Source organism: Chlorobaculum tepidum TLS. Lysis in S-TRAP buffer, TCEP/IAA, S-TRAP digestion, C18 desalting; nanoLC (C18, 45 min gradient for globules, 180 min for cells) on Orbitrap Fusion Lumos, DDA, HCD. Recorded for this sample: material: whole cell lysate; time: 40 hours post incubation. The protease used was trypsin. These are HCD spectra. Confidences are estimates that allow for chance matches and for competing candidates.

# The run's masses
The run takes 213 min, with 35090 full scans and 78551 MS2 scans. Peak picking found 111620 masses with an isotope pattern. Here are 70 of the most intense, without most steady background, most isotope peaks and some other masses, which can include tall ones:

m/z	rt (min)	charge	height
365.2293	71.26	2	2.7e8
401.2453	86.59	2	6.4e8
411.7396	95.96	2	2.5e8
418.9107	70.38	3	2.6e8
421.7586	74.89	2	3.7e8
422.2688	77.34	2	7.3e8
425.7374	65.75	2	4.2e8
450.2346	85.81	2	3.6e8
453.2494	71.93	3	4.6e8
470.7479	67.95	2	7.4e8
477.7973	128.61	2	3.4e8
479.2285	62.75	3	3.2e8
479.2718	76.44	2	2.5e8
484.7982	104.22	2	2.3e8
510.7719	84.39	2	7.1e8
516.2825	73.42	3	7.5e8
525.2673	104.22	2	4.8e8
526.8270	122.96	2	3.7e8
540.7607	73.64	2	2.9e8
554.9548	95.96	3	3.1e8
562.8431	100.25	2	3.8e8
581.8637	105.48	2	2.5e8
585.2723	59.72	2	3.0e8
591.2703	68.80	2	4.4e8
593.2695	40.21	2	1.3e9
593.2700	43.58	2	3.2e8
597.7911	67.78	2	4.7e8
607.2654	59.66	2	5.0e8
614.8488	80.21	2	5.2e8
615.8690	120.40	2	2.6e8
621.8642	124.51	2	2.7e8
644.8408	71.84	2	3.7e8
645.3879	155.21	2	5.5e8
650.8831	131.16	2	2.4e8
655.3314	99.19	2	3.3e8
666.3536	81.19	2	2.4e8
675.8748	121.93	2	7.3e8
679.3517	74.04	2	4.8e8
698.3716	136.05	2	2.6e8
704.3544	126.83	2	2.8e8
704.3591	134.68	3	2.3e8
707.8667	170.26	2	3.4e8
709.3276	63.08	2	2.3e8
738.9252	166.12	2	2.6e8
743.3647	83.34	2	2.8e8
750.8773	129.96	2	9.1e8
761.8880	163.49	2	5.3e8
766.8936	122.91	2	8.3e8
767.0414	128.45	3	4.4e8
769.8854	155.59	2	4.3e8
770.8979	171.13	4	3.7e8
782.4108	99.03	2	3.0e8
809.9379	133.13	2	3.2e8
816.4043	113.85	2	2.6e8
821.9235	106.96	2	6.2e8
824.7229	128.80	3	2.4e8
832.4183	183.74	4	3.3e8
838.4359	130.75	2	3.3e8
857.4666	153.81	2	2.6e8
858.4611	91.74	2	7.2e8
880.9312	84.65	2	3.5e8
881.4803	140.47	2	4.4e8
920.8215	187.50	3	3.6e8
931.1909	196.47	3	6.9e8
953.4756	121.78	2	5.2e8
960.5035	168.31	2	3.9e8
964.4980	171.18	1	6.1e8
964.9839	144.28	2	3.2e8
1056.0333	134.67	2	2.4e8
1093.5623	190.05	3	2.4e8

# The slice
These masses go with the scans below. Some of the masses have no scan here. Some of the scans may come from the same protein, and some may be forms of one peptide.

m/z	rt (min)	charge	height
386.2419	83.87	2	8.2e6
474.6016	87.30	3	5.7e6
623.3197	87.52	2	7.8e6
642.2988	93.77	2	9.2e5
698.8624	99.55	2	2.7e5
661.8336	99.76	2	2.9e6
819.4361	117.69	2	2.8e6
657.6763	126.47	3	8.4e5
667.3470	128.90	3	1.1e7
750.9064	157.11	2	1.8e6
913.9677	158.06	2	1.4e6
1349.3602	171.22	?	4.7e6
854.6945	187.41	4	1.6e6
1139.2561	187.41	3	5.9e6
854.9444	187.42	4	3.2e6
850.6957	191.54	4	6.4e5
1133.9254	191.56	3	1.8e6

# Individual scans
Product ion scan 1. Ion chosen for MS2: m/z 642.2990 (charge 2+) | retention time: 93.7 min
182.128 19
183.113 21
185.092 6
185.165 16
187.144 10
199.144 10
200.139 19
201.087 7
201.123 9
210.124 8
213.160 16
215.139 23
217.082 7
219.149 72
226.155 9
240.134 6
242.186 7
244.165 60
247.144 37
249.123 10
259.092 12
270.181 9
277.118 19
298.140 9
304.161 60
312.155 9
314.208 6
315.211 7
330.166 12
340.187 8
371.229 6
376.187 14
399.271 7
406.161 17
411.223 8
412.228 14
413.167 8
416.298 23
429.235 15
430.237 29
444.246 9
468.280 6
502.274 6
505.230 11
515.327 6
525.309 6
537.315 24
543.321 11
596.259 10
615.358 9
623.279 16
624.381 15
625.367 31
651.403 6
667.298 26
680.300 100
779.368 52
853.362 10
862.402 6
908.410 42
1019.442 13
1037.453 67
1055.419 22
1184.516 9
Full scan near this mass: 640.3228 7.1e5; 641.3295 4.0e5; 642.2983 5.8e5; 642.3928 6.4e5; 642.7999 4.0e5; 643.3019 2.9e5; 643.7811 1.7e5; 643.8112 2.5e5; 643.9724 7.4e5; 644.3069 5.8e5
Assignment: VFEEVGGFDER (99%)
Protein: Glycosyl transferase (CT2209, Q8KAF3)
Labelled peaks:
182.128 19 "n/a"
183.113 21 "n/a"
185.092 6 "n/a"
185.165 16 "n/a"
187.144 10 "n/a"
199.144 10 "n/a"
200.139 19 "n/a"
201.087 7 "n/a"
201.123 9 "n/a"
210.124 8 "n/a"
213.160 16 "n/a"
215.139 23 "n/a"
217.082 7 "n/a"
219.149 72 "a2"
226.155 9 "n/a"
240.134 6 "n/a"
242.186 7 "n/a"
244.165 60 "n/a"
247.144 37 "b2"
249.123 10 "int. FE-CO"
259.092 12 "int. EE"
270.181 9 "n/a"
277.118 19 "int. FE"
298.140 9 "n/a"
304.161 60 "y2"
312.155 9 "n/a"
314.208 6 "n/a"
315.211 7 "n/a"
330.166 12 "n/a"
340.187 8 "n/a"
371.229 6 "n/a"
376.187 14 "b3"
399.271 7 "n/a"
406.161 17 "int. FEE"
411.223 8 "n/a"
412.228 14 "n/a"
413.167 8 "n/a"
416.298 23 "n/a"
429.235 15 "n/a"
430.237 29 "n/a"
444.246 9 "n/a"
468.280 6 "n/a"
502.274 6 "n/a"
505.230 11 "b4"
515.327 6 "n/a"
525.309 6 "n/a"
537.315 24 "n/a"
543.321 11 "n/a"
596.259 10 "n/a"
615.358 9 "n/a"
623.279 16 "y5"
624.381 15 "n/a"
625.367 31 "n/a"
651.403 6 "n/a"
667.298 26 "n/a"
680.300 100 "y6"
779.368 52 "y7"
853.362 10 "n/a"
862.402 6 "n/a"
908.410 42 "y8"
1019.442 13 "y9-H2O"
1037.453 67 "y9"
1055.419 22 "n/a"
1184.516 9 "y10"

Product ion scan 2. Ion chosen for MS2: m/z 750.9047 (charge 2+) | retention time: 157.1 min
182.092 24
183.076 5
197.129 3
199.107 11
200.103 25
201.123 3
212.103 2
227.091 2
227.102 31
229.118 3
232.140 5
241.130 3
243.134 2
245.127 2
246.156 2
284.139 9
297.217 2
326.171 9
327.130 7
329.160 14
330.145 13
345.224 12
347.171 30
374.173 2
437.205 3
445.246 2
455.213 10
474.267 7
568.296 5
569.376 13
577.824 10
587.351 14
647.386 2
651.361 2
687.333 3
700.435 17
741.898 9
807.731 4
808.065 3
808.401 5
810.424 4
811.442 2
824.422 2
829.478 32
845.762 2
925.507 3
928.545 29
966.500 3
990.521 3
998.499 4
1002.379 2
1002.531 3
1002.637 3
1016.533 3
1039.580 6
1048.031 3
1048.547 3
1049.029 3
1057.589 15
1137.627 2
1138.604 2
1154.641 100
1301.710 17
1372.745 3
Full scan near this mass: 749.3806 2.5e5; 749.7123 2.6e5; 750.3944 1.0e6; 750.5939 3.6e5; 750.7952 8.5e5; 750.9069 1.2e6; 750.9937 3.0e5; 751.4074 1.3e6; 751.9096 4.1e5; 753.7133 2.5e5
Assignment: QAFPEVEILELGR (99%)
Protein: Glycosyl transferase (CT2209, Q8KAF3)
Labelled peaks:
182.092 24 "b2-H2O"
183.076 5 "b2-NH3"
197.129 3 "n/a"
199.107 11 "int. PE-CO"
200.103 25 "b2"
201.123 3 "int. EV-CO"
212.103 2 "n/a"
227.091 2 "n/a"
227.102 31 "int. PE"
229.118 3 "int. EV"
232.140 5 "y2"
241.130 3 "n/a"
243.134 2 "int. EI"
245.127 2 "int. FP"
246.156 2 "n/a"
284.139 9 "n/a"
297.217 2 "n/a"
326.171 9 "int. PEV"
327.130 7 "n/a"
329.160 14 "b3-H2O"
330.145 13 "b3-NH3"
345.224 12 "y3"
347.171 30 "b3"
374.173 2 "int. FPE"
437.205 3 "n/a"
445.246 2 "n/a"
455.213 10 "int. PEVE"
474.267 7 "y4"
568.296 5 "int. PEVEI"
569.376 13 "n/a"
577.824 10 "y10++"
587.351 14 "y5"
647.386 2 "n/a"
651.361 2 "y11++"
687.333 3 "n/a"
700.435 17 "y6"
741.898 9 "p-H2O++"
807.731 4 "n/a"
808.065 3 "n/a"
808.401 5 "n/a"
810.424 4 "n/a"
811.442 2 "n/a"
824.422 2 "n/a"
829.478 32 "y7"
845.762 2 "n/a"
925.507 3 "n/a"
928.545 29 "y8"
966.500 3 "n/a"
990.521 3 "n/a"
998.499 4 "n/a"
1002.379 2 "n/a"
1002.531 3 "n/a"
1002.637 3 "n/a"
1016.533 3 "n/a"
1039.580 6 "y9-H2O"
1048.031 3 "n/a"
1048.547 3 "n/a"
1049.029 3 "n/a"
1057.589 15 "y9"
1137.627 2 "n/a"
1138.604 2 "n/a"
1154.641 100 "y10"
1301.710 17 "y11"
1372.745 3 "y12"

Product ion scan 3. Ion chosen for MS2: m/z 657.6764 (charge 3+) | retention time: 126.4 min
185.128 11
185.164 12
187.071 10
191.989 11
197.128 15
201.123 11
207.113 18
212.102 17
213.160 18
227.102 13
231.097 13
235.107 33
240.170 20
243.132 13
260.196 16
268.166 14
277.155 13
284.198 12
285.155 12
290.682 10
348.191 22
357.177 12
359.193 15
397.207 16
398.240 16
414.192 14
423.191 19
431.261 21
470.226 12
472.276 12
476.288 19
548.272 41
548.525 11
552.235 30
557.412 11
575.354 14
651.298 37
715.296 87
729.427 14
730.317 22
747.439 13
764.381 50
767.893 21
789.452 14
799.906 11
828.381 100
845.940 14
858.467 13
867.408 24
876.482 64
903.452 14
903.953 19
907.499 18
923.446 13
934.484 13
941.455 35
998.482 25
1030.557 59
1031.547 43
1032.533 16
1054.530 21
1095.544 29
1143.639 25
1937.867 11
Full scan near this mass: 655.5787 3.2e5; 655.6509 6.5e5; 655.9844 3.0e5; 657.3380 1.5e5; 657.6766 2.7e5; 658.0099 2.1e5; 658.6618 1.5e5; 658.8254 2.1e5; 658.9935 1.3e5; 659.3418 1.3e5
Assignment: KSFIVATEPGILYEM[Oxidation]EK (99%)
Protein: Quinolinate synthase (nadA, Q8KEW2)
Labelled peaks:
185.128 11 "n/a"
185.164 12 "int. IV-CO"
187.071 10 "n/a"
191.989 11 "n/a"
197.128 15 "n/a"
201.123 11 "n/a"
207.113 18 "int. SF-CO"
212.102 17 "y3++"
213.160 18 "int. IV"
227.102 13 "int. EP"
231.097 13 "int. TE"
235.107 33 "int. SF"
240.170 20 "n/a"
243.132 13 "n/a"
260.196 16 "n/a"
268.166 14 "int. PGI"
277.155 13 "int. LY"
284.198 12 "int. IVA"
285.155 12 "n/a"
290.682 10 "n/a"
348.191 22 "int. SFI"
357.177 12 "n/a"
359.193 15 "y3-CH4SO"
397.207 16 "int. EPGI"
398.240 16 "n/a"
414.192 14 "n/a"
423.191 19 "y3"
431.261 21 "n/a"
470.226 12 "n/a"
472.276 12 "n/a"
476.288 19 "b4"
548.272 41 "y9++"
548.525 11 "n/a"
552.235 30 "y4"
557.412 11 "n/a"
575.354 14 "b5"
651.298 37 "y5-CH4SO"
715.296 87 "y5"
729.427 14 "b7-H2O"
730.317 22 "n/a"
747.439 13 "b7"
764.381 50 "y6-CH4SO"
767.893 21 "n/a"
789.452 14 "n/a"
799.906 11 "n/a"
828.381 100 "y6"
845.940 14 "n/a"
858.467 13 "b8-H2O"
867.408 24 "n/a"
876.482 64 "b8"
903.452 14 "n/a"
903.953 19 "b16-H2O++"
907.499 18 "n/a"
923.446 13 "y7-H2O"
934.484 13 "y8-CH4SO"
941.455 35 "y7"
998.482 25 "y8"
1030.557 59 "b10"
1031.547 43 "y9-CH4SO"
1032.533 16 "n/a"
1054.530 21 "n/a"
1095.544 29 "y9"
1143.639 25 "b11"
1937.867 11 "n/a"

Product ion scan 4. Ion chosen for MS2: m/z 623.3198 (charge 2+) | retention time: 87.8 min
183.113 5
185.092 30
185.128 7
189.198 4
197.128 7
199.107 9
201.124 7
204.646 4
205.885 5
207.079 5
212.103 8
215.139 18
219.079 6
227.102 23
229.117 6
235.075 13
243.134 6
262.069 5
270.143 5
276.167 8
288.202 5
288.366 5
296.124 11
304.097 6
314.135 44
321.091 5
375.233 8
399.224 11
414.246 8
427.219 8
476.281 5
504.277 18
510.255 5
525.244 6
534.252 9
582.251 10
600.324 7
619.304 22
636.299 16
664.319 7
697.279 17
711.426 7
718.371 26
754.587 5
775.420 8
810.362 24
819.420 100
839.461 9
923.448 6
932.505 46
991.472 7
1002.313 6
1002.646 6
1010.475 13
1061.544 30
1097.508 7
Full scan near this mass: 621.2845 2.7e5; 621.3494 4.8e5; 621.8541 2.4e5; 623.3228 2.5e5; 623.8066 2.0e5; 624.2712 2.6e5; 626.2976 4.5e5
Assignment: SPEITVDESLR (99%)
Protein: Quinolinate synthase (nadA, Q8KEW2)
Labelled peaks:
183.113 5 "int. TV-H2O"
185.092 30 "b2"
185.128 7 "n/a"
189.198 4 "n/a"
197.128 7 "int. IT-H2O"
199.107 9 "int. PE-CO"
201.124 7 "int. TV"
204.646 4 "n/a"
205.885 5 "n/a"
207.079 5 "n/a"
212.103 8 "n/a"
215.139 18 "int. IT"
219.079 6 "n/a"
227.102 23 "int. PE"
229.117 6 "n/a"
235.075 13 "n/a"
243.134 6 "int. EI"
262.069 5 "n/a"
270.143 5 "n/a"
276.167 8 "n/a"
288.202 5 "y2"
288.366 5 "n/a"
296.124 11 "b3-H2O"
304.097 6 "n/a"
314.135 44 "b3"
321.091 5 "n/a"
375.233 8 "y3"
399.224 11 "a4"
414.246 8 "n/a"
427.219 8 "b4"
476.281 5 "n/a"
504.277 18 "y4"
510.255 5 "b5-H2O"
525.244 6 "n/a"
534.252 9 "n/a"
582.251 10 "n/a"
600.324 7 "n/a"
619.304 22 "y5"
636.299 16 "n/a"
664.319 7 "n/a"
697.279 17 "n/a"
711.426 7 "n/a"
718.371 26 "y6"
754.587 5 "n/a"
775.420 8 "n/a"
810.362 24 "n/a"
819.420 100 "y7"
839.461 9 "n/a"
923.448 6 "n/a"
932.505 46 "y8"
991.472 7 "n/a"
1002.313 6 "n/a"
1002.646 6 "n/a"
1010.475 13 "n/a"
1061.544 30 "y9"
1097.508 7 "n/a"
Further peaks fit a co-eluting peptide: M[Oxidation]SSILDYEDR, 2+, precursor 622.78. Ions: b2 235.075, y4 582.251, y5 697.279, y6 810.362, y7 923.448, y8 1010.475, y9 1097.508

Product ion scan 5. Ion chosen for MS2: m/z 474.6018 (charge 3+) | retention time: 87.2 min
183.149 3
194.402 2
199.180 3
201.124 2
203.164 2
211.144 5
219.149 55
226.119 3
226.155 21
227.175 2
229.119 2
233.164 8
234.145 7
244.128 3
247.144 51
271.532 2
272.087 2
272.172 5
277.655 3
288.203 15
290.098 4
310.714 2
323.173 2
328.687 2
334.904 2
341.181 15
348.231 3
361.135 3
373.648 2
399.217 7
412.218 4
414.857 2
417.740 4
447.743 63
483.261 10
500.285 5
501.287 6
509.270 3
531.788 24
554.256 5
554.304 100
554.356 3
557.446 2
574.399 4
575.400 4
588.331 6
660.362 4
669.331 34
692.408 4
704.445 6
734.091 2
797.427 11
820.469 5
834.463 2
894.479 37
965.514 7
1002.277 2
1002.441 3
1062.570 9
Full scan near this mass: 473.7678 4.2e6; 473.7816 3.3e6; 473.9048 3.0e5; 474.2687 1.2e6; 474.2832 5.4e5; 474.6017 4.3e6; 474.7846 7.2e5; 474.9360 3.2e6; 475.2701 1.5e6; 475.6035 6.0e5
Assignment: VFIPAPKDPANPR (99%)
Protein: Quinolinate synthase (nadA, Q8KEW2)
Labelled peaks:
183.149 3 "int. IP-CO"
194.402 2 "n/a"
199.180 3 "n/a"
201.124 2 "n/a"
203.164 2 "n/a"
211.144 5 "int. IP"
219.149 55 "a2"
226.119 3 "n/a"
226.155 21 "int. PK"
227.175 2 "n/a"
229.119 2 "n/a"
233.164 8 "n/a"
234.145 7 "n/a"
244.128 3 "int. KD"
247.144 51 "b2"
271.532 2 "n/a"
272.087 2 "n/a"
272.172 5 "y2"
277.655 3 "y5++"
288.203 15 "n/a"
290.098 4 "n/a"
310.714 2 "n/a"
323.173 2 "n/a"
328.687 2 "n/a"
334.904 2 "n/a"
341.181 15 "int. PKD"
348.231 3 "n/a"
361.135 3 "n/a"
373.648 2 "n/a"
399.217 7 "y7++"
412.218 4 "int. APKD"
414.857 2 "n/a"
417.740 4 "n/a"
447.743 63 "y8++"
483.261 10 "y9++"
500.285 5 "n/a"
501.287 6 "n/a"
509.270 3 "int. PAPKD"
531.788 24 "y10++"
554.256 5 "n/a"
554.304 100 "y5"
554.356 3 "n/a"
557.446 2 "n/a"
574.399 4 "n/a"
575.400 4 "n/a"
588.331 6 "y11++"
660.362 4 "n/a"
669.331 34 "y6"
692.408 4 "n/a"
704.445 6 "n/a"
734.091 2 "n/a"
797.427 11 "y7"
820.469 5 "n/a"
834.463 2 "n/a"
894.479 37 "y8"
965.514 7 "y9"
1002.277 2 "n/a"
1002.441 3 "n/a"
1062.570 9 "y10"

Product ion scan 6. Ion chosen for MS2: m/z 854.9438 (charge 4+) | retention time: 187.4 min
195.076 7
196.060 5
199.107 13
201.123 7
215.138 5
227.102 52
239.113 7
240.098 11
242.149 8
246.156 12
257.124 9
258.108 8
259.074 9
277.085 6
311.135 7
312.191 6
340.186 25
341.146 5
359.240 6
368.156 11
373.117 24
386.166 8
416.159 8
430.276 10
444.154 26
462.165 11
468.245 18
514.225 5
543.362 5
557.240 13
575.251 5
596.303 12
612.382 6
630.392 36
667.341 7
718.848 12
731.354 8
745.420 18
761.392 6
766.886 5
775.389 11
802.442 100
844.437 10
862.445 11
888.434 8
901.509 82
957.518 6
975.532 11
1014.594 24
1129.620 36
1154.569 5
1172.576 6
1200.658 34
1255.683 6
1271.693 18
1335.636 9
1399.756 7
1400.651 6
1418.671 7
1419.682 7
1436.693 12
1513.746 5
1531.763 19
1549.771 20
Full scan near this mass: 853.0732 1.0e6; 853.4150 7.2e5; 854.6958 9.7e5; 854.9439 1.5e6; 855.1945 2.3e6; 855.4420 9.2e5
Assignment: EM[Oxidation]NAIILAHYYTLPEIQQAADIVGDSLALAR picked at isotope +1 (95%)
Protein: Quinolinate synthase (nadA, Q8KEW2)
Labelled peaks:
195.076 7 "n/a"
196.060 5 "n/a"
199.107 13 "int. PE-CO"
201.123 7 "int. SL"
215.138 5 "int. TL"
227.102 52 "int. PE"
239.113 7 "n/a"
240.098 11 "n/a"
242.149 8 "int. IQ"
246.156 12 "y2"
257.124 9 "int. QQ"
258.108 8 "int. AAD"
259.074 9 "b2-H2O"
277.085 6 "b2"
311.135 7 "n/a"
312.191 6 "int. TLP"
340.186 25 "int. LPE"
341.146 5 "n/a"
359.240 6 "y3"
368.156 11 "n/a"
373.117 24 "b3-H2O"
386.166 8 "int. QAAD"
416.159 8 "n/a"
430.276 10 "y4"
444.154 26 "b4-H2O"
462.165 11 "b4"
468.245 18 "int. PEIQ"
514.225 5 "n/a"
543.362 5 "y5"
557.240 13 "b5-H2O"
575.251 5 "b5"
596.303 12 "int. PEIQQ"
612.382 6 "y6-H2O"
630.392 36 "y6"
667.341 7 "int. PEIQQA"
718.848 12 "b12++"
731.354 8 "n/a"
745.420 18 "y7"
761.392 6 "n/a"
766.886 5 "n/a"
775.389 11 "b13++"
802.442 100 "y8"
844.437 10 "n/a"
862.445 11 "n/a"
888.434 8 "b15++"
901.509 82 "y9"
957.518 6 "n/a"
975.532 11 "n/a"
1014.594 24 "y10"
1129.620 36 "y11"
1154.569 5 "b10-H2O"
1172.576 6 "b10"
1200.658 34 "y12"
1255.683 6 "n/a"
1271.693 18 "y13"
1335.636 9 "b11"
1399.756 7 "y14"
1400.651 6 "n/a"
1418.671 7 "b12-H2O"
1419.682 7 "b12-H2O M+1"
1436.693 12 "b12"
1513.746 5 "n/a"
1531.763 19 "b13-H2O"
1549.771 20 "b13"

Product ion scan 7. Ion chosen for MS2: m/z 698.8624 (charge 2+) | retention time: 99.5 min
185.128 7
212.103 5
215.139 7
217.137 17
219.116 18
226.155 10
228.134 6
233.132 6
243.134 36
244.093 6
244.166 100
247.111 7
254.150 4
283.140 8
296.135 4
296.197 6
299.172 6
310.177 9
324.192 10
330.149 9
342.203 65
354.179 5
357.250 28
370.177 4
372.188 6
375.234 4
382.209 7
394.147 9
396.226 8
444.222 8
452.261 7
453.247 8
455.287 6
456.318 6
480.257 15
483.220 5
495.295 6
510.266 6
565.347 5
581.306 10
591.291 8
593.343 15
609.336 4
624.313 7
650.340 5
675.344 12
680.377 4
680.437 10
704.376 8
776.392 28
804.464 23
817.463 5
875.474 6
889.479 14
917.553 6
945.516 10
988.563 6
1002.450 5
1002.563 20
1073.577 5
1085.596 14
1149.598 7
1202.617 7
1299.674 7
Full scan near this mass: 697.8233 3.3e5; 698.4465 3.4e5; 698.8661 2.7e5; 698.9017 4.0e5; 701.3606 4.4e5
Assignment: PPEQQIIFGPDR (90%)
Protein: Quinolinate synthase (nadA, Q8KEW2)
Labelled peaks:
185.128 7 "n/a"
212.103 5 "n/a"
215.139 7 "n/a"
217.137 17 "n/a"
219.116 18 "n/a"
226.155 10 "n/a"
228.134 6 "n/a"
233.132 6 "n/a"
243.134 36 "n/a"
244.093 6 "n/a"
244.166 100 "n/a"
247.111 7 "n/a"
254.150 4 "n/a"
283.140 8 "n/a"
296.135 4 "n/a"
296.197 6 "n/a"
299.172 6 "n/a"
310.177 9 "n/a"
324.192 10 "n/a"
330.149 9 "n/a"
342.203 65 "n/a"
354.179 5 "n/a"
357.250 28 "n/a"
370.177 4 "y3-NH3"
372.188 6 "n/a"
375.234 4 "n/a"
382.209 7 "n/a"
394.147 9 "n/a"
396.226 8 "n/a"
444.222 8 "y4"
452.261 7 "n/a"
453.247 8 "n/a"
455.287 6 "n/a"
456.318 6 "n/a"
480.257 15 "n/a"
483.220 5 "n/a"
495.295 6 "n/a"
510.266 6 "n/a"
565.347 5 "n/a"
581.306 10 "n/a"
591.291 8 "y5"
593.343 15 "n/a"
609.336 4 "n/a"
624.313 7 "n/a"
650.340 5 "y11++"
675.344 12 "b6-H2O"
680.377 4 "n/a"
680.437 10 "n/a"
704.376 8 "y6"
776.392 28 "n/a"
804.464 23 "n/a"
817.463 5 "y7"
875.474 6 "n/a"
889.479 14 "n/a"
917.553 6 "n/a"
945.516 10 "y8"
988.563 6 "n/a"
1002.450 5 "n/a"
1002.563 20 "n/a"
1073.577 5 "y9"
1085.596 14 "n/a"
1149.598 7 "n/a"
1202.617 7 "y10"
1299.674 7 "y11"

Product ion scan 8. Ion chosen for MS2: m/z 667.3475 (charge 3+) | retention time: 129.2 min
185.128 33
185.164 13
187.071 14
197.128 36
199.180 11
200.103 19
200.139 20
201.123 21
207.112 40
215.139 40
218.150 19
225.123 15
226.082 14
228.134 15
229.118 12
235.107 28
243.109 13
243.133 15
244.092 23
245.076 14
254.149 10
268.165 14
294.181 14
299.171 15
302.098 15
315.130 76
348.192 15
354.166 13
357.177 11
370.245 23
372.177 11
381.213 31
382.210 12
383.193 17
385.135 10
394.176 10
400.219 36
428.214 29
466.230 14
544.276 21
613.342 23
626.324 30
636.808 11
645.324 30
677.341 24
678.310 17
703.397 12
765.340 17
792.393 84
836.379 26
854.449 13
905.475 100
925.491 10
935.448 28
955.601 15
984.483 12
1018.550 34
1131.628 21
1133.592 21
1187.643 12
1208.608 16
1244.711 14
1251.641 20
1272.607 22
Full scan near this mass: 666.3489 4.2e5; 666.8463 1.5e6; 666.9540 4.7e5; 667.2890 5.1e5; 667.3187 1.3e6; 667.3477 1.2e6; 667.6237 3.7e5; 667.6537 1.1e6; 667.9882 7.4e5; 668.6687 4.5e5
Assignment: SFIVATEPGILYEM[Oxidation]EKR picked at isotope +1 (30%)
Protein: Quinolinate synthase (nadA, Q8KEW2), if the peptide is right
Labelled peaks:
185.128 33 "n/a"
185.164 13 "n/a"
187.071 14 "n/a"
197.128 36 "n/a"
199.180 11 "n/a"
200.103 19 "n/a"
200.139 20 "n/a"
201.123 21 "n/a"
207.112 40 "a2"
215.139 40 "n/a"
218.150 19 "n/a"
225.123 15 "n/a"
226.082 14 "n/a"
228.134 15 "n/a"
229.118 12 "n/a"
235.107 28 "b2"
243.109 13 "n/a"
243.133 15 "n/a"
244.092 23 "n/a"
245.076 14 "n/a"
254.149 10 "n/a"
268.165 14 "n/a"
294.181 14 "n/a"
299.171 15 "n/a"
302.098 15 "n/a"
315.130 76 "n/a"
348.192 15 "b3"
354.166 13 "n/a"
357.177 11 "n/a"
370.245 23 "n/a"
372.177 11 "n/a"
381.213 31 "n/a"
382.210 12 "n/a"
383.193 17 "n/a"
385.135 10 "n/a"
394.176 10 "n/a"
400.219 36 "n/a"
428.214 29 "n/a"
466.230 14 "n/a"
544.276 21 "n/a"
613.342 23 "n/a"
626.324 30 "y10++"
636.808 11 "n/a"
645.324 30 "n/a"
677.341 24 "n/a"
678.310 17 "n/a"
703.397 12 "n/a"
765.340 17 "n/a"
792.393 84 "n/a"
836.379 26 "n/a"
854.449 13 "n/a"
905.475 100 "n/a"
925.491 10 "n/a"
935.448 28 "n/a"
955.601 15 "n/a"
984.483 12 "y7"
1018.550 34 "n/a"
1131.628 21 "n/a"
1133.592 21 "n/a"
1187.643 12 "y10-CH4SO"
1208.608 16 "n/a"
1244.711 14 "n/a"
1251.641 20 "y10"
1272.607 22 "n/a"

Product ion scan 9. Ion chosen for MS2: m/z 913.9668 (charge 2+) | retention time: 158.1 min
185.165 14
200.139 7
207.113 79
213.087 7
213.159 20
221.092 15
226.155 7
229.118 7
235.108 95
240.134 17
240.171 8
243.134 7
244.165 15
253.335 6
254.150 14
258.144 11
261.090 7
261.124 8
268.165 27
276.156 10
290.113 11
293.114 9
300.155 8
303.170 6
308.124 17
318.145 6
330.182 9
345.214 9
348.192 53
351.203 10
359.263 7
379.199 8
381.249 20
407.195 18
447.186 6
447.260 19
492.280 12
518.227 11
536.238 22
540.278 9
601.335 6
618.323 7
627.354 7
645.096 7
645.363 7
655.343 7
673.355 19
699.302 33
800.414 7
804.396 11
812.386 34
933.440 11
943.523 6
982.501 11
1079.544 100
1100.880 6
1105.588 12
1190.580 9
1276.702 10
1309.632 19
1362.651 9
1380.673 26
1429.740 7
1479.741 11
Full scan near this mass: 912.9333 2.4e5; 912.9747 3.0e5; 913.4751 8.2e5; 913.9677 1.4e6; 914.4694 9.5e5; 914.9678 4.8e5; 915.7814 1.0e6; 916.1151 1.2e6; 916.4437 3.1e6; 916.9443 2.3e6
Assignment: SFIVATEPGILYEMEK (99%)
Protein: Quinolinate synthase (nadA, Q8KEW2)
Labelled peaks:
185.165 14 "int. IV-CO"
200.139 7 "n/a"
207.113 79 "a2"
213.087 7 "n/a"
213.159 20 "int. IV"
221.092 15 "n/a"
226.155 7 "n/a"
229.118 7 "n/a"
235.108 95 "b2"
240.134 17 "n/a"
240.171 8 "n/a"
243.134 7 "n/a"
244.165 15 "n/a"
253.335 6 "n/a"
254.150 14 "n/a"
258.144 11 "y2-H2O"
261.090 7 "int. EM"
261.124 8 "n/a"
268.165 27 "int. PGI"
276.156 10 "y2"
290.113 11 "n/a"
293.114 9 "int. YE"
300.155 8 "n/a"
303.170 6 "n/a"
308.124 17 "n/a"
318.145 6 "n/a"
330.182 9 "b3-H2O"
345.214 9 "n/a"
348.192 53 "b3"
351.203 10 "n/a"
359.263 7 "n/a"
379.199 8 "n/a"
381.249 20 "int. PGIL"
407.195 18 "y3"
447.186 6 "n/a"
447.260 19 "b4"
492.280 12 "n/a"
518.227 11 "y4-H2O"
536.238 22 "y4"
540.278 9 "y9++"
601.335 6 "b6-H2O"
618.323 7 "n/a"
627.354 7 "n/a"
645.096 7 "n/a"
645.363 7 "n/a"
655.343 7 "n/a"
673.355 19 "int. PGILYE"
699.302 33 "y5"
800.414 7 "n/a"
804.396 11 "n/a"
812.386 34 "y6"
933.440 11 "n/a"
943.523 6 "n/a"
982.501 11 "n/a"
1079.544 100 "y9"
1100.880 6 "n/a"
1105.588 12 "n/a"
1190.580 9 "y10-H2O"
1276.702 10 "n/a"
1309.632 19 "y11"
1362.651 9 "y12-H2O"
1380.673 26 "y12"
1429.740 7 "n/a"
1479.741 11 "y13"

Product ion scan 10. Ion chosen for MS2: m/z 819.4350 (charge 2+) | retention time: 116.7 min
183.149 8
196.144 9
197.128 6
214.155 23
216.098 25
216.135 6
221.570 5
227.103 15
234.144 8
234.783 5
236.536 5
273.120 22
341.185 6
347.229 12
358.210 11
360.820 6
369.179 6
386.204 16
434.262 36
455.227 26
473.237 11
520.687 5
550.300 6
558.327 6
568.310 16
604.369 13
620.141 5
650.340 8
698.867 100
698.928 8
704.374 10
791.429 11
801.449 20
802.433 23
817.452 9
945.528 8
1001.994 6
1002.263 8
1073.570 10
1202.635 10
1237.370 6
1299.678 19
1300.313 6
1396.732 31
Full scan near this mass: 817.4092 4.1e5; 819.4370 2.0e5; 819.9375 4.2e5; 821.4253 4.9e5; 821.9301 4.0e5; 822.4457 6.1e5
Compared with scan 7, the neutral mass is about 241.15 Da heavier. Recurring here: that scan's y6, y7, y8, y9, y10, y11 and y11++.
Assignment: QIPPEQQIIFGPDR (99%)
Protein: Quinolinate synthase (nadA, Q8KEW2)
Labelled peaks:
183.149 8 "n/a"
196.144 9 "n/a"
197.128 6 "n/a"
214.155 23 "a2"
216.098 25 "n/a"
216.135 6 "n/a"
221.570 5 "n/a"
227.103 15 "int. PE"
234.144 8 "n/a"
234.783 5 "n/a"
236.536 5 "n/a"
273.120 22 "y2-NH3"
341.185 6 "n/a"
347.229 12 "n/a"
358.210 11 "n/a"
360.820 6 "n/a"
369.179 6 "n/a"
386.204 16 "n/a"
434.262 36 "n/a"
455.227 26 "n/a"
473.237 11 "n/a"
520.687 5 "n/a"
550.300 6 "n/a"
558.327 6 "n/a"
568.310 16 "n/a"
604.369 13 "n/a"
620.141 5 "n/a"
650.340 8 "y11++"
698.867 100 "y12++"
698.928 8 "n/a"
704.374 10 "y6"
791.429 11 "n/a"
801.449 20 "n/a"
802.433 23 "n/a"
817.452 9 "y7"
945.528 8 "y8"
1001.994 6 "n/a"
1002.263 8 "n/a"
1073.570 10 "y9"
1202.635 10 "y10"
1237.370 6 "n/a"
1299.678 19 "y11"
1300.313 6 "n/a"
1396.732 31 "y12"

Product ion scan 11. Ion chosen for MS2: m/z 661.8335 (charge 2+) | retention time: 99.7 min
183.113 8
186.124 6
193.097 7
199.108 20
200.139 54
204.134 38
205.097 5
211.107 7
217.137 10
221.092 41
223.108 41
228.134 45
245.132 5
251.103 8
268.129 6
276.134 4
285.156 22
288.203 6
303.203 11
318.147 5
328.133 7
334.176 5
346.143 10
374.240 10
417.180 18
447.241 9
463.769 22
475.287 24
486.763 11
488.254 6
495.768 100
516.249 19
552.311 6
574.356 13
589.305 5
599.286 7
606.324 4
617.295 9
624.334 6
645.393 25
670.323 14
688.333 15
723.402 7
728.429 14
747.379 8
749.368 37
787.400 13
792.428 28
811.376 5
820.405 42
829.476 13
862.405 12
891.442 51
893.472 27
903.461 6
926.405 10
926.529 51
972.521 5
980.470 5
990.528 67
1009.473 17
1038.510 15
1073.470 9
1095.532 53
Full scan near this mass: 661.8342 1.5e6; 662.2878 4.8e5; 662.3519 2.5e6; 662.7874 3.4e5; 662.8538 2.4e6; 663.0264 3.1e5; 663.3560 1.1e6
Assignment: NLGFAAGNNAAFR (90%)
Protein: Glycosyl transferase (CT2209, Q8KAF3)
Labelled peaks:
183.113 8 "n/a"
186.124 6 "n/a"
193.097 7 "n/a"
199.108 20 "n/a"
200.139 54 "a2"
204.134 38 "n/a"
205.097 5 "n/a"
211.107 7 "b2-NH3"
217.137 10 "n/a"
221.092 41 "n/a"
223.108 41 "n/a"
228.134 45 "b2"
245.132 5 "n/a"
251.103 8 "n/a"
268.129 6 "b3-NH3"
276.134 4 "int. GFA"
285.156 22 "b3"
288.203 6 "n/a"
303.203 11 "n/a"
318.147 5 "n/a"
328.133 7 "n/a"
334.176 5 "n/a"
346.143 10 "n/a"
374.240 10 "n/a"
417.180 18 "n/a"
447.241 9 "n/a"
463.769 22 "n/a"
475.287 24 "n/a"
486.763 11 "n/a"
488.254 6 "n/a"
495.768 100 "n/a"
516.249 19 "n/a"
552.311 6 "n/a"
574.356 13 "n/a"
589.305 5 "n/a"
599.286 7 "n/a"
606.324 4 "n/a"
617.295 9 "n/a"
624.334 6 "n/a"
645.393 25 "n/a"
670.323 14 "n/a"
688.333 15 "n/a"
723.402 7 "n/a"
728.429 14 "n/a"
747.379 8 "n/a"
749.368 37 "y7"
787.400 13 "n/a"
792.428 28 "n/a"
811.376 5 "n/a"
820.405 42 "y8"
829.476 13 "n/a"
862.405 12 "n/a"
891.442 51 "y9"
893.472 27 "n/a"
903.461 6 "n/a"
926.405 10 "n/a"
926.529 51 "n/a"
972.521 5 "n/a"
980.470 5 "n/a"
990.528 67 "n/a"
1009.473 17 "n/a"
1038.510 15 "y10"
1073.470 9 "n/a"
1095.532 53 "y11"
Further peaks fit a co-eluting peptide: YGIPTM[Oxidation]AVTAVGK, 2+, precursor 662.35. Ions: y2 204.134, b2 221.092, y3 303.203, b3 334.176, y4 374.240, y5 475.287, y6 574.356, y7 645.393, y8 792.428, y9 893.472, y10 990.528

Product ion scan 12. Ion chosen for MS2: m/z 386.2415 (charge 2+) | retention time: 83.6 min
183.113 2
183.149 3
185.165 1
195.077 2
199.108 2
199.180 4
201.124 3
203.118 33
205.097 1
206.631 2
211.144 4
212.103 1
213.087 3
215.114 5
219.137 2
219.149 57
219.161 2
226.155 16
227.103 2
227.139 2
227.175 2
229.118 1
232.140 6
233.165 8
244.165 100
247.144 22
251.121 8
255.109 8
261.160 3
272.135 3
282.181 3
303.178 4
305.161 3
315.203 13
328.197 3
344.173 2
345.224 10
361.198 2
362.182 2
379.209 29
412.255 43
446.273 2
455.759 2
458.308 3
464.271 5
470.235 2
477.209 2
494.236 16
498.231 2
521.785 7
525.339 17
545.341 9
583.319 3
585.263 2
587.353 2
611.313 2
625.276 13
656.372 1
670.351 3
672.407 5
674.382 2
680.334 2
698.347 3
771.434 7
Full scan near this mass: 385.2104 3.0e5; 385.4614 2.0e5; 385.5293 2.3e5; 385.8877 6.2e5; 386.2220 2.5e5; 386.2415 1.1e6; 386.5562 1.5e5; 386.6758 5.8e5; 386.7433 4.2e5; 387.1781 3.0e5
Relative to scan 5, this peptide measures about 650.32 Da lighter. Recurring here: that scan's b2. Moved by the same mass, divided by the ion's charge: scan 5's y8 to 244.165 (y2 here), y9 to 315.203 (y3 here), y10 to 412.255 (y4 here), y10++ to 206.631 (y4++ here).
Assignment: VFIPAPK (99%)
Protein: Quinolinate synthase (nadA, Q8KEW2)
Labelled peaks:
183.113 2 "n/a"
183.149 3 "int. IP-CO"
185.165 1 "n/a"
195.077 2 "n/a"
199.108 2 "n/a"
199.180 4 "n/a"
201.124 3 "n/a"
203.118 33 "n/a"
205.097 1 "n/a"
206.631 2 "y4++"
211.144 4 "int. IP"
212.103 1 "n/a"
213.087 3 "n/a"
215.114 5 "n/a"
219.137 2 "n/a"
219.149 57 "a2"
219.161 2 "n/a"
226.155 16 "y2-H2O"
227.103 2 "n/a"
227.139 2 "y2-NH3"
227.175 2 "n/a"
229.118 1 "n/a"
232.140 6 "n/a"
233.165 8 "int. FI-CO"
244.165 100 "y2"
247.144 22 "b2"
251.121 8 "n/a"
255.109 8 "n/a"
261.160 3 "int. FI"
272.135 3 "n/a"
282.181 3 "int. IPA"
303.178 4 "n/a"
305.161 3 "n/a"
315.203 13 "y3"
328.197 3 "y6-NH3++"
344.173 2 "n/a"
345.224 10 "n/a"
361.198 2 "n/a"
362.182 2 "n/a"
379.209 29 "n/a"
412.255 43 "y4"
446.273 2 "n/a"
455.759 2 "n/a"
458.308 3 "n/a"
464.271 5 "n/a"
470.235 2 "n/a"
477.209 2 "n/a"
494.236 16 "n/a"
498.231 2 "n/a"
521.785 7 "n/a"
525.339 17 "y5"
545.341 9 "n/a"
583.319 3 "n/a"
585.263 2 "n/a"
587.353 2 "n/a"
611.313 2 "n/a"
625.276 13 "n/a"
656.372 1 "n/a"
670.351 3 "n/a"
672.407 5 "y6"
674.382 2 "n/a"
680.334 2 "n/a"
698.347 3 "n/a"
771.434 7 "n/a"
Further peaks fit a co-eluting peptide: IDRPESLLGR, 3+, precursor 385.89. Ions: b2 229.118, y2 232.140, y3 345.224, y4 458.308, y5 545.341, b5 611.313, y6 674.382, b6 698.347, y7 771.434

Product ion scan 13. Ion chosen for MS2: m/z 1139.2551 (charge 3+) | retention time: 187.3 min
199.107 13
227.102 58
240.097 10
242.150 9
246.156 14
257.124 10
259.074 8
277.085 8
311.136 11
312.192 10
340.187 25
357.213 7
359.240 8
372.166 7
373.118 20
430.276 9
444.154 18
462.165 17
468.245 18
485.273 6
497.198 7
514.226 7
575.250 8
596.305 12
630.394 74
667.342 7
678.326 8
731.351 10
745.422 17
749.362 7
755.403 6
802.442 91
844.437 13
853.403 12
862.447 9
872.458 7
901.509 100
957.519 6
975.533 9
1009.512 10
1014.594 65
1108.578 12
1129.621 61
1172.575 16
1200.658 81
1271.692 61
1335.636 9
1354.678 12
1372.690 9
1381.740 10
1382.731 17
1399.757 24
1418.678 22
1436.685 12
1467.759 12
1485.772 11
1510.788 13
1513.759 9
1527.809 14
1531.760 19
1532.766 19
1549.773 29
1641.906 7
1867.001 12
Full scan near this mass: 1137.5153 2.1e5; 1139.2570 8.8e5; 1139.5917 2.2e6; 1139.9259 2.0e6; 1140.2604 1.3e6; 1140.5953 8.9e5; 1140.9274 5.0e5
Assignment: EM[Oxidation]NAIILAHYYTLPEIQQAADIVGDSLALAR (99%)
Protein: Quinolinate synthase (nadA, Q8KEW2)
Labelled peaks:
199.107 13 "int. PE-CO"
227.102 58 "int. PE"
240.097 10 "n/a"
242.150 9 "int. IQ"
246.156 14 "y2"
257.124 10 "int. QQ"
259.074 8 "b2-H2O"
277.085 8 "b2"
311.136 11 "n/a"
312.192 10 "int. TLP"
340.187 25 "int. LPE"
357.213 7 "n/a"
359.240 8 "y3"
372.166 7 "int. AHY"
373.118 20 "b3-H2O"
430.276 9 "y4"
444.154 18 "b4-H2O"
462.165 17 "b4"
468.245 18 "int. PEIQ"
485.273 6 "n/a"
497.198 7 "n/a"
514.226 7 "n/a"
575.250 8 "b5"
596.305 12 "int. PEIQQ"
630.394 74 "y6"
667.342 7 "int. PEIQQA"
678.326 8 "n/a"
731.351 10 "n/a"
745.422 17 "y7"
749.362 7 "n/a"
755.403 6 "y15-H2O++"
802.442 91 "y8"
844.437 13 "n/a"
853.403 12 "n/a"
862.447 9 "n/a"
872.458 7 "b8"
901.509 100 "y9"
957.519 6 "n/a"
975.533 9 "n/a"
1009.512 10 "b9"
1014.594 65 "y10"
1108.578 12 "b10-CH4SO"
1129.621 61 "y11"
1172.575 16 "b10"
1200.658 81 "y12"
1271.692 61 "y13"
1335.636 9 "b11"
1354.678 12 "n/a"
1372.690 9 "b12-CH4SO"
1381.740 10 "y14-H2O"
1382.731 17 "y14-NH3"
1399.757 24 "y14"
1418.678 22 "b12-H2O"
1436.685 12 "b12"
1467.759 12 "n/a"
1485.772 11 "b13-CH4SO"
1510.788 13 "y15-NH3"
1513.759 9 "n/a"
1527.809 14 "y15"
1531.760 19 "b13-H2O"
1532.766 19 "b13-H2O M+1"
1549.773 29 "b13"
1641.906 7 "n/a"
1867.001 12 "y18"

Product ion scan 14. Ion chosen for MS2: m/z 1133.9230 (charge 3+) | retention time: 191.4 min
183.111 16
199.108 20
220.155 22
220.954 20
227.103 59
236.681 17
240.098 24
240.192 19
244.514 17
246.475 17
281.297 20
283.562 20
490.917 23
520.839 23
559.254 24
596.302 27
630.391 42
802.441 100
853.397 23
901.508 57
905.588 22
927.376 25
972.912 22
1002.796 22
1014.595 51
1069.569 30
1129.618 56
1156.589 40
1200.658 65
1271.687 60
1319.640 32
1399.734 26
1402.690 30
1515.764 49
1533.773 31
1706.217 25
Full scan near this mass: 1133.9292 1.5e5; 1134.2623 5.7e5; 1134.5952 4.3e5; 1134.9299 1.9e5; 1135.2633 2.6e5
Compared with scan 13, the neutral mass is about 16.00 Da lighter. Shared peaks include that scan's y6, y8, y9, y10, y11, y12 and y13. Shifted by that mass: scan 13's b5 to 559.254, b10 to 1156.589, b11 to 1319.640, b13 to 1533.773.
Assignment: EMNAIILAHYYTLPEIQQAADIVGDSLALAR (90%)
Protein: Quinolinate synthase (nadA, Q8KEW2)
Labelled peaks:
183.111 16 "n/a"
199.108 20 "int. PE-CO"
220.155 22 "n/a"
220.954 20 "n/a"
227.103 59 "int. PE"
236.681 17 "n/a"
240.098 24 "n/a"
240.192 19 "n/a"
244.514 17 "n/a"
246.475 17 "n/a"
281.297 20 "n/a"
283.562 20 "n/a"
490.917 23 "n/a"
520.839 23 "n/a"
559.254 24 "b5"
596.302 27 "int. PEIQQ"
630.391 42 "y6"
802.441 100 "y8"
853.397 23 "n/a"
901.508 57 "y9"
905.588 22 "n/a"
927.376 25 "n/a"
972.912 22 "n/a"
1002.796 22 "n/a"
1014.595 51 "y10"
1069.569 30 "n/a"
1129.618 56 "y11"
1156.589 40 "b10"
1200.658 65 "y12"
1271.687 60 "y13"
1319.640 32 "b11"
1399.734 26 "n/a"
1402.690 30 "b12-H2O"
1515.764 49 "b13-H2O"
1533.773 31 "b13"
1706.217 25 "n/a"

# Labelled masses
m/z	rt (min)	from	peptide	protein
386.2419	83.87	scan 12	VFIPAPK	nadA
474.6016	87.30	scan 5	VFIPAPKDPANPR	nadA
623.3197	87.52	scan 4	SPEITVDESLR	nadA
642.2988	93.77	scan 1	VFEEVGGFDER	Glycosyl transferase (Q8KAF3)
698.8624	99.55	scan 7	PPEQQIIFGPDR	nadA
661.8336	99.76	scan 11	NLGFAAGNNAAFR	Glycosyl transferase (Q8KAF3)
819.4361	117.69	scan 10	QIPPEQQIIFGPDR	nadA
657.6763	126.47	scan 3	KSFIVATEPGILYEM[Oxidation]EK	nadA
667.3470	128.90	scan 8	SFIVATEPGILYEM[Oxidation]EKR picked at isotope +1 (only a guess)	nadA, if the peptide is right
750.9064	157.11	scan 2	QAFPEVEILELGR	Glycosyl transferase (Q8KAF3)
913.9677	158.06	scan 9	SFIVATEPGILYEMEK	nadA
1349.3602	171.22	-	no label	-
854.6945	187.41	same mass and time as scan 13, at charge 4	EM[Oxidation]NAIILAHYYTLPEIQQAADIVGDSLALAR	nadA
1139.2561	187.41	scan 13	EM[Oxidation]NAIILAHYYTLPEIQQAADIVGDSLALAR	nadA
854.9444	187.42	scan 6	EM[Oxidation]NAIILAHYYTLPEIQQAADIVGDSLALAR picked at isotope +1	nadA
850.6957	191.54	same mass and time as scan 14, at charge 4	EMNAIILAHYYTLPEIQQAADIVGDSLALAR	nadA
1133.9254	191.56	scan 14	EMNAIILAHYYTLPEIQQAADIVGDSLALAR	nadA

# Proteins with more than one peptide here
- Scans 1, 2 and 11: 3 peptides of Glycosyl transferase (CT2209, Q8KAF3). These scans cover residues 53-78 and 177-187 of its 285 residues.
- Scans 3, 4, 5, 6, 7, 9, 10, 12, 13 and 14: 8 peptides of Quinolinate synthase (nadA, Q8KEW2). These scans cover residues 29-59, 151-164, 241-257, 263-275 and 297-307 of its 322 residues. Scan 8 may belong here too.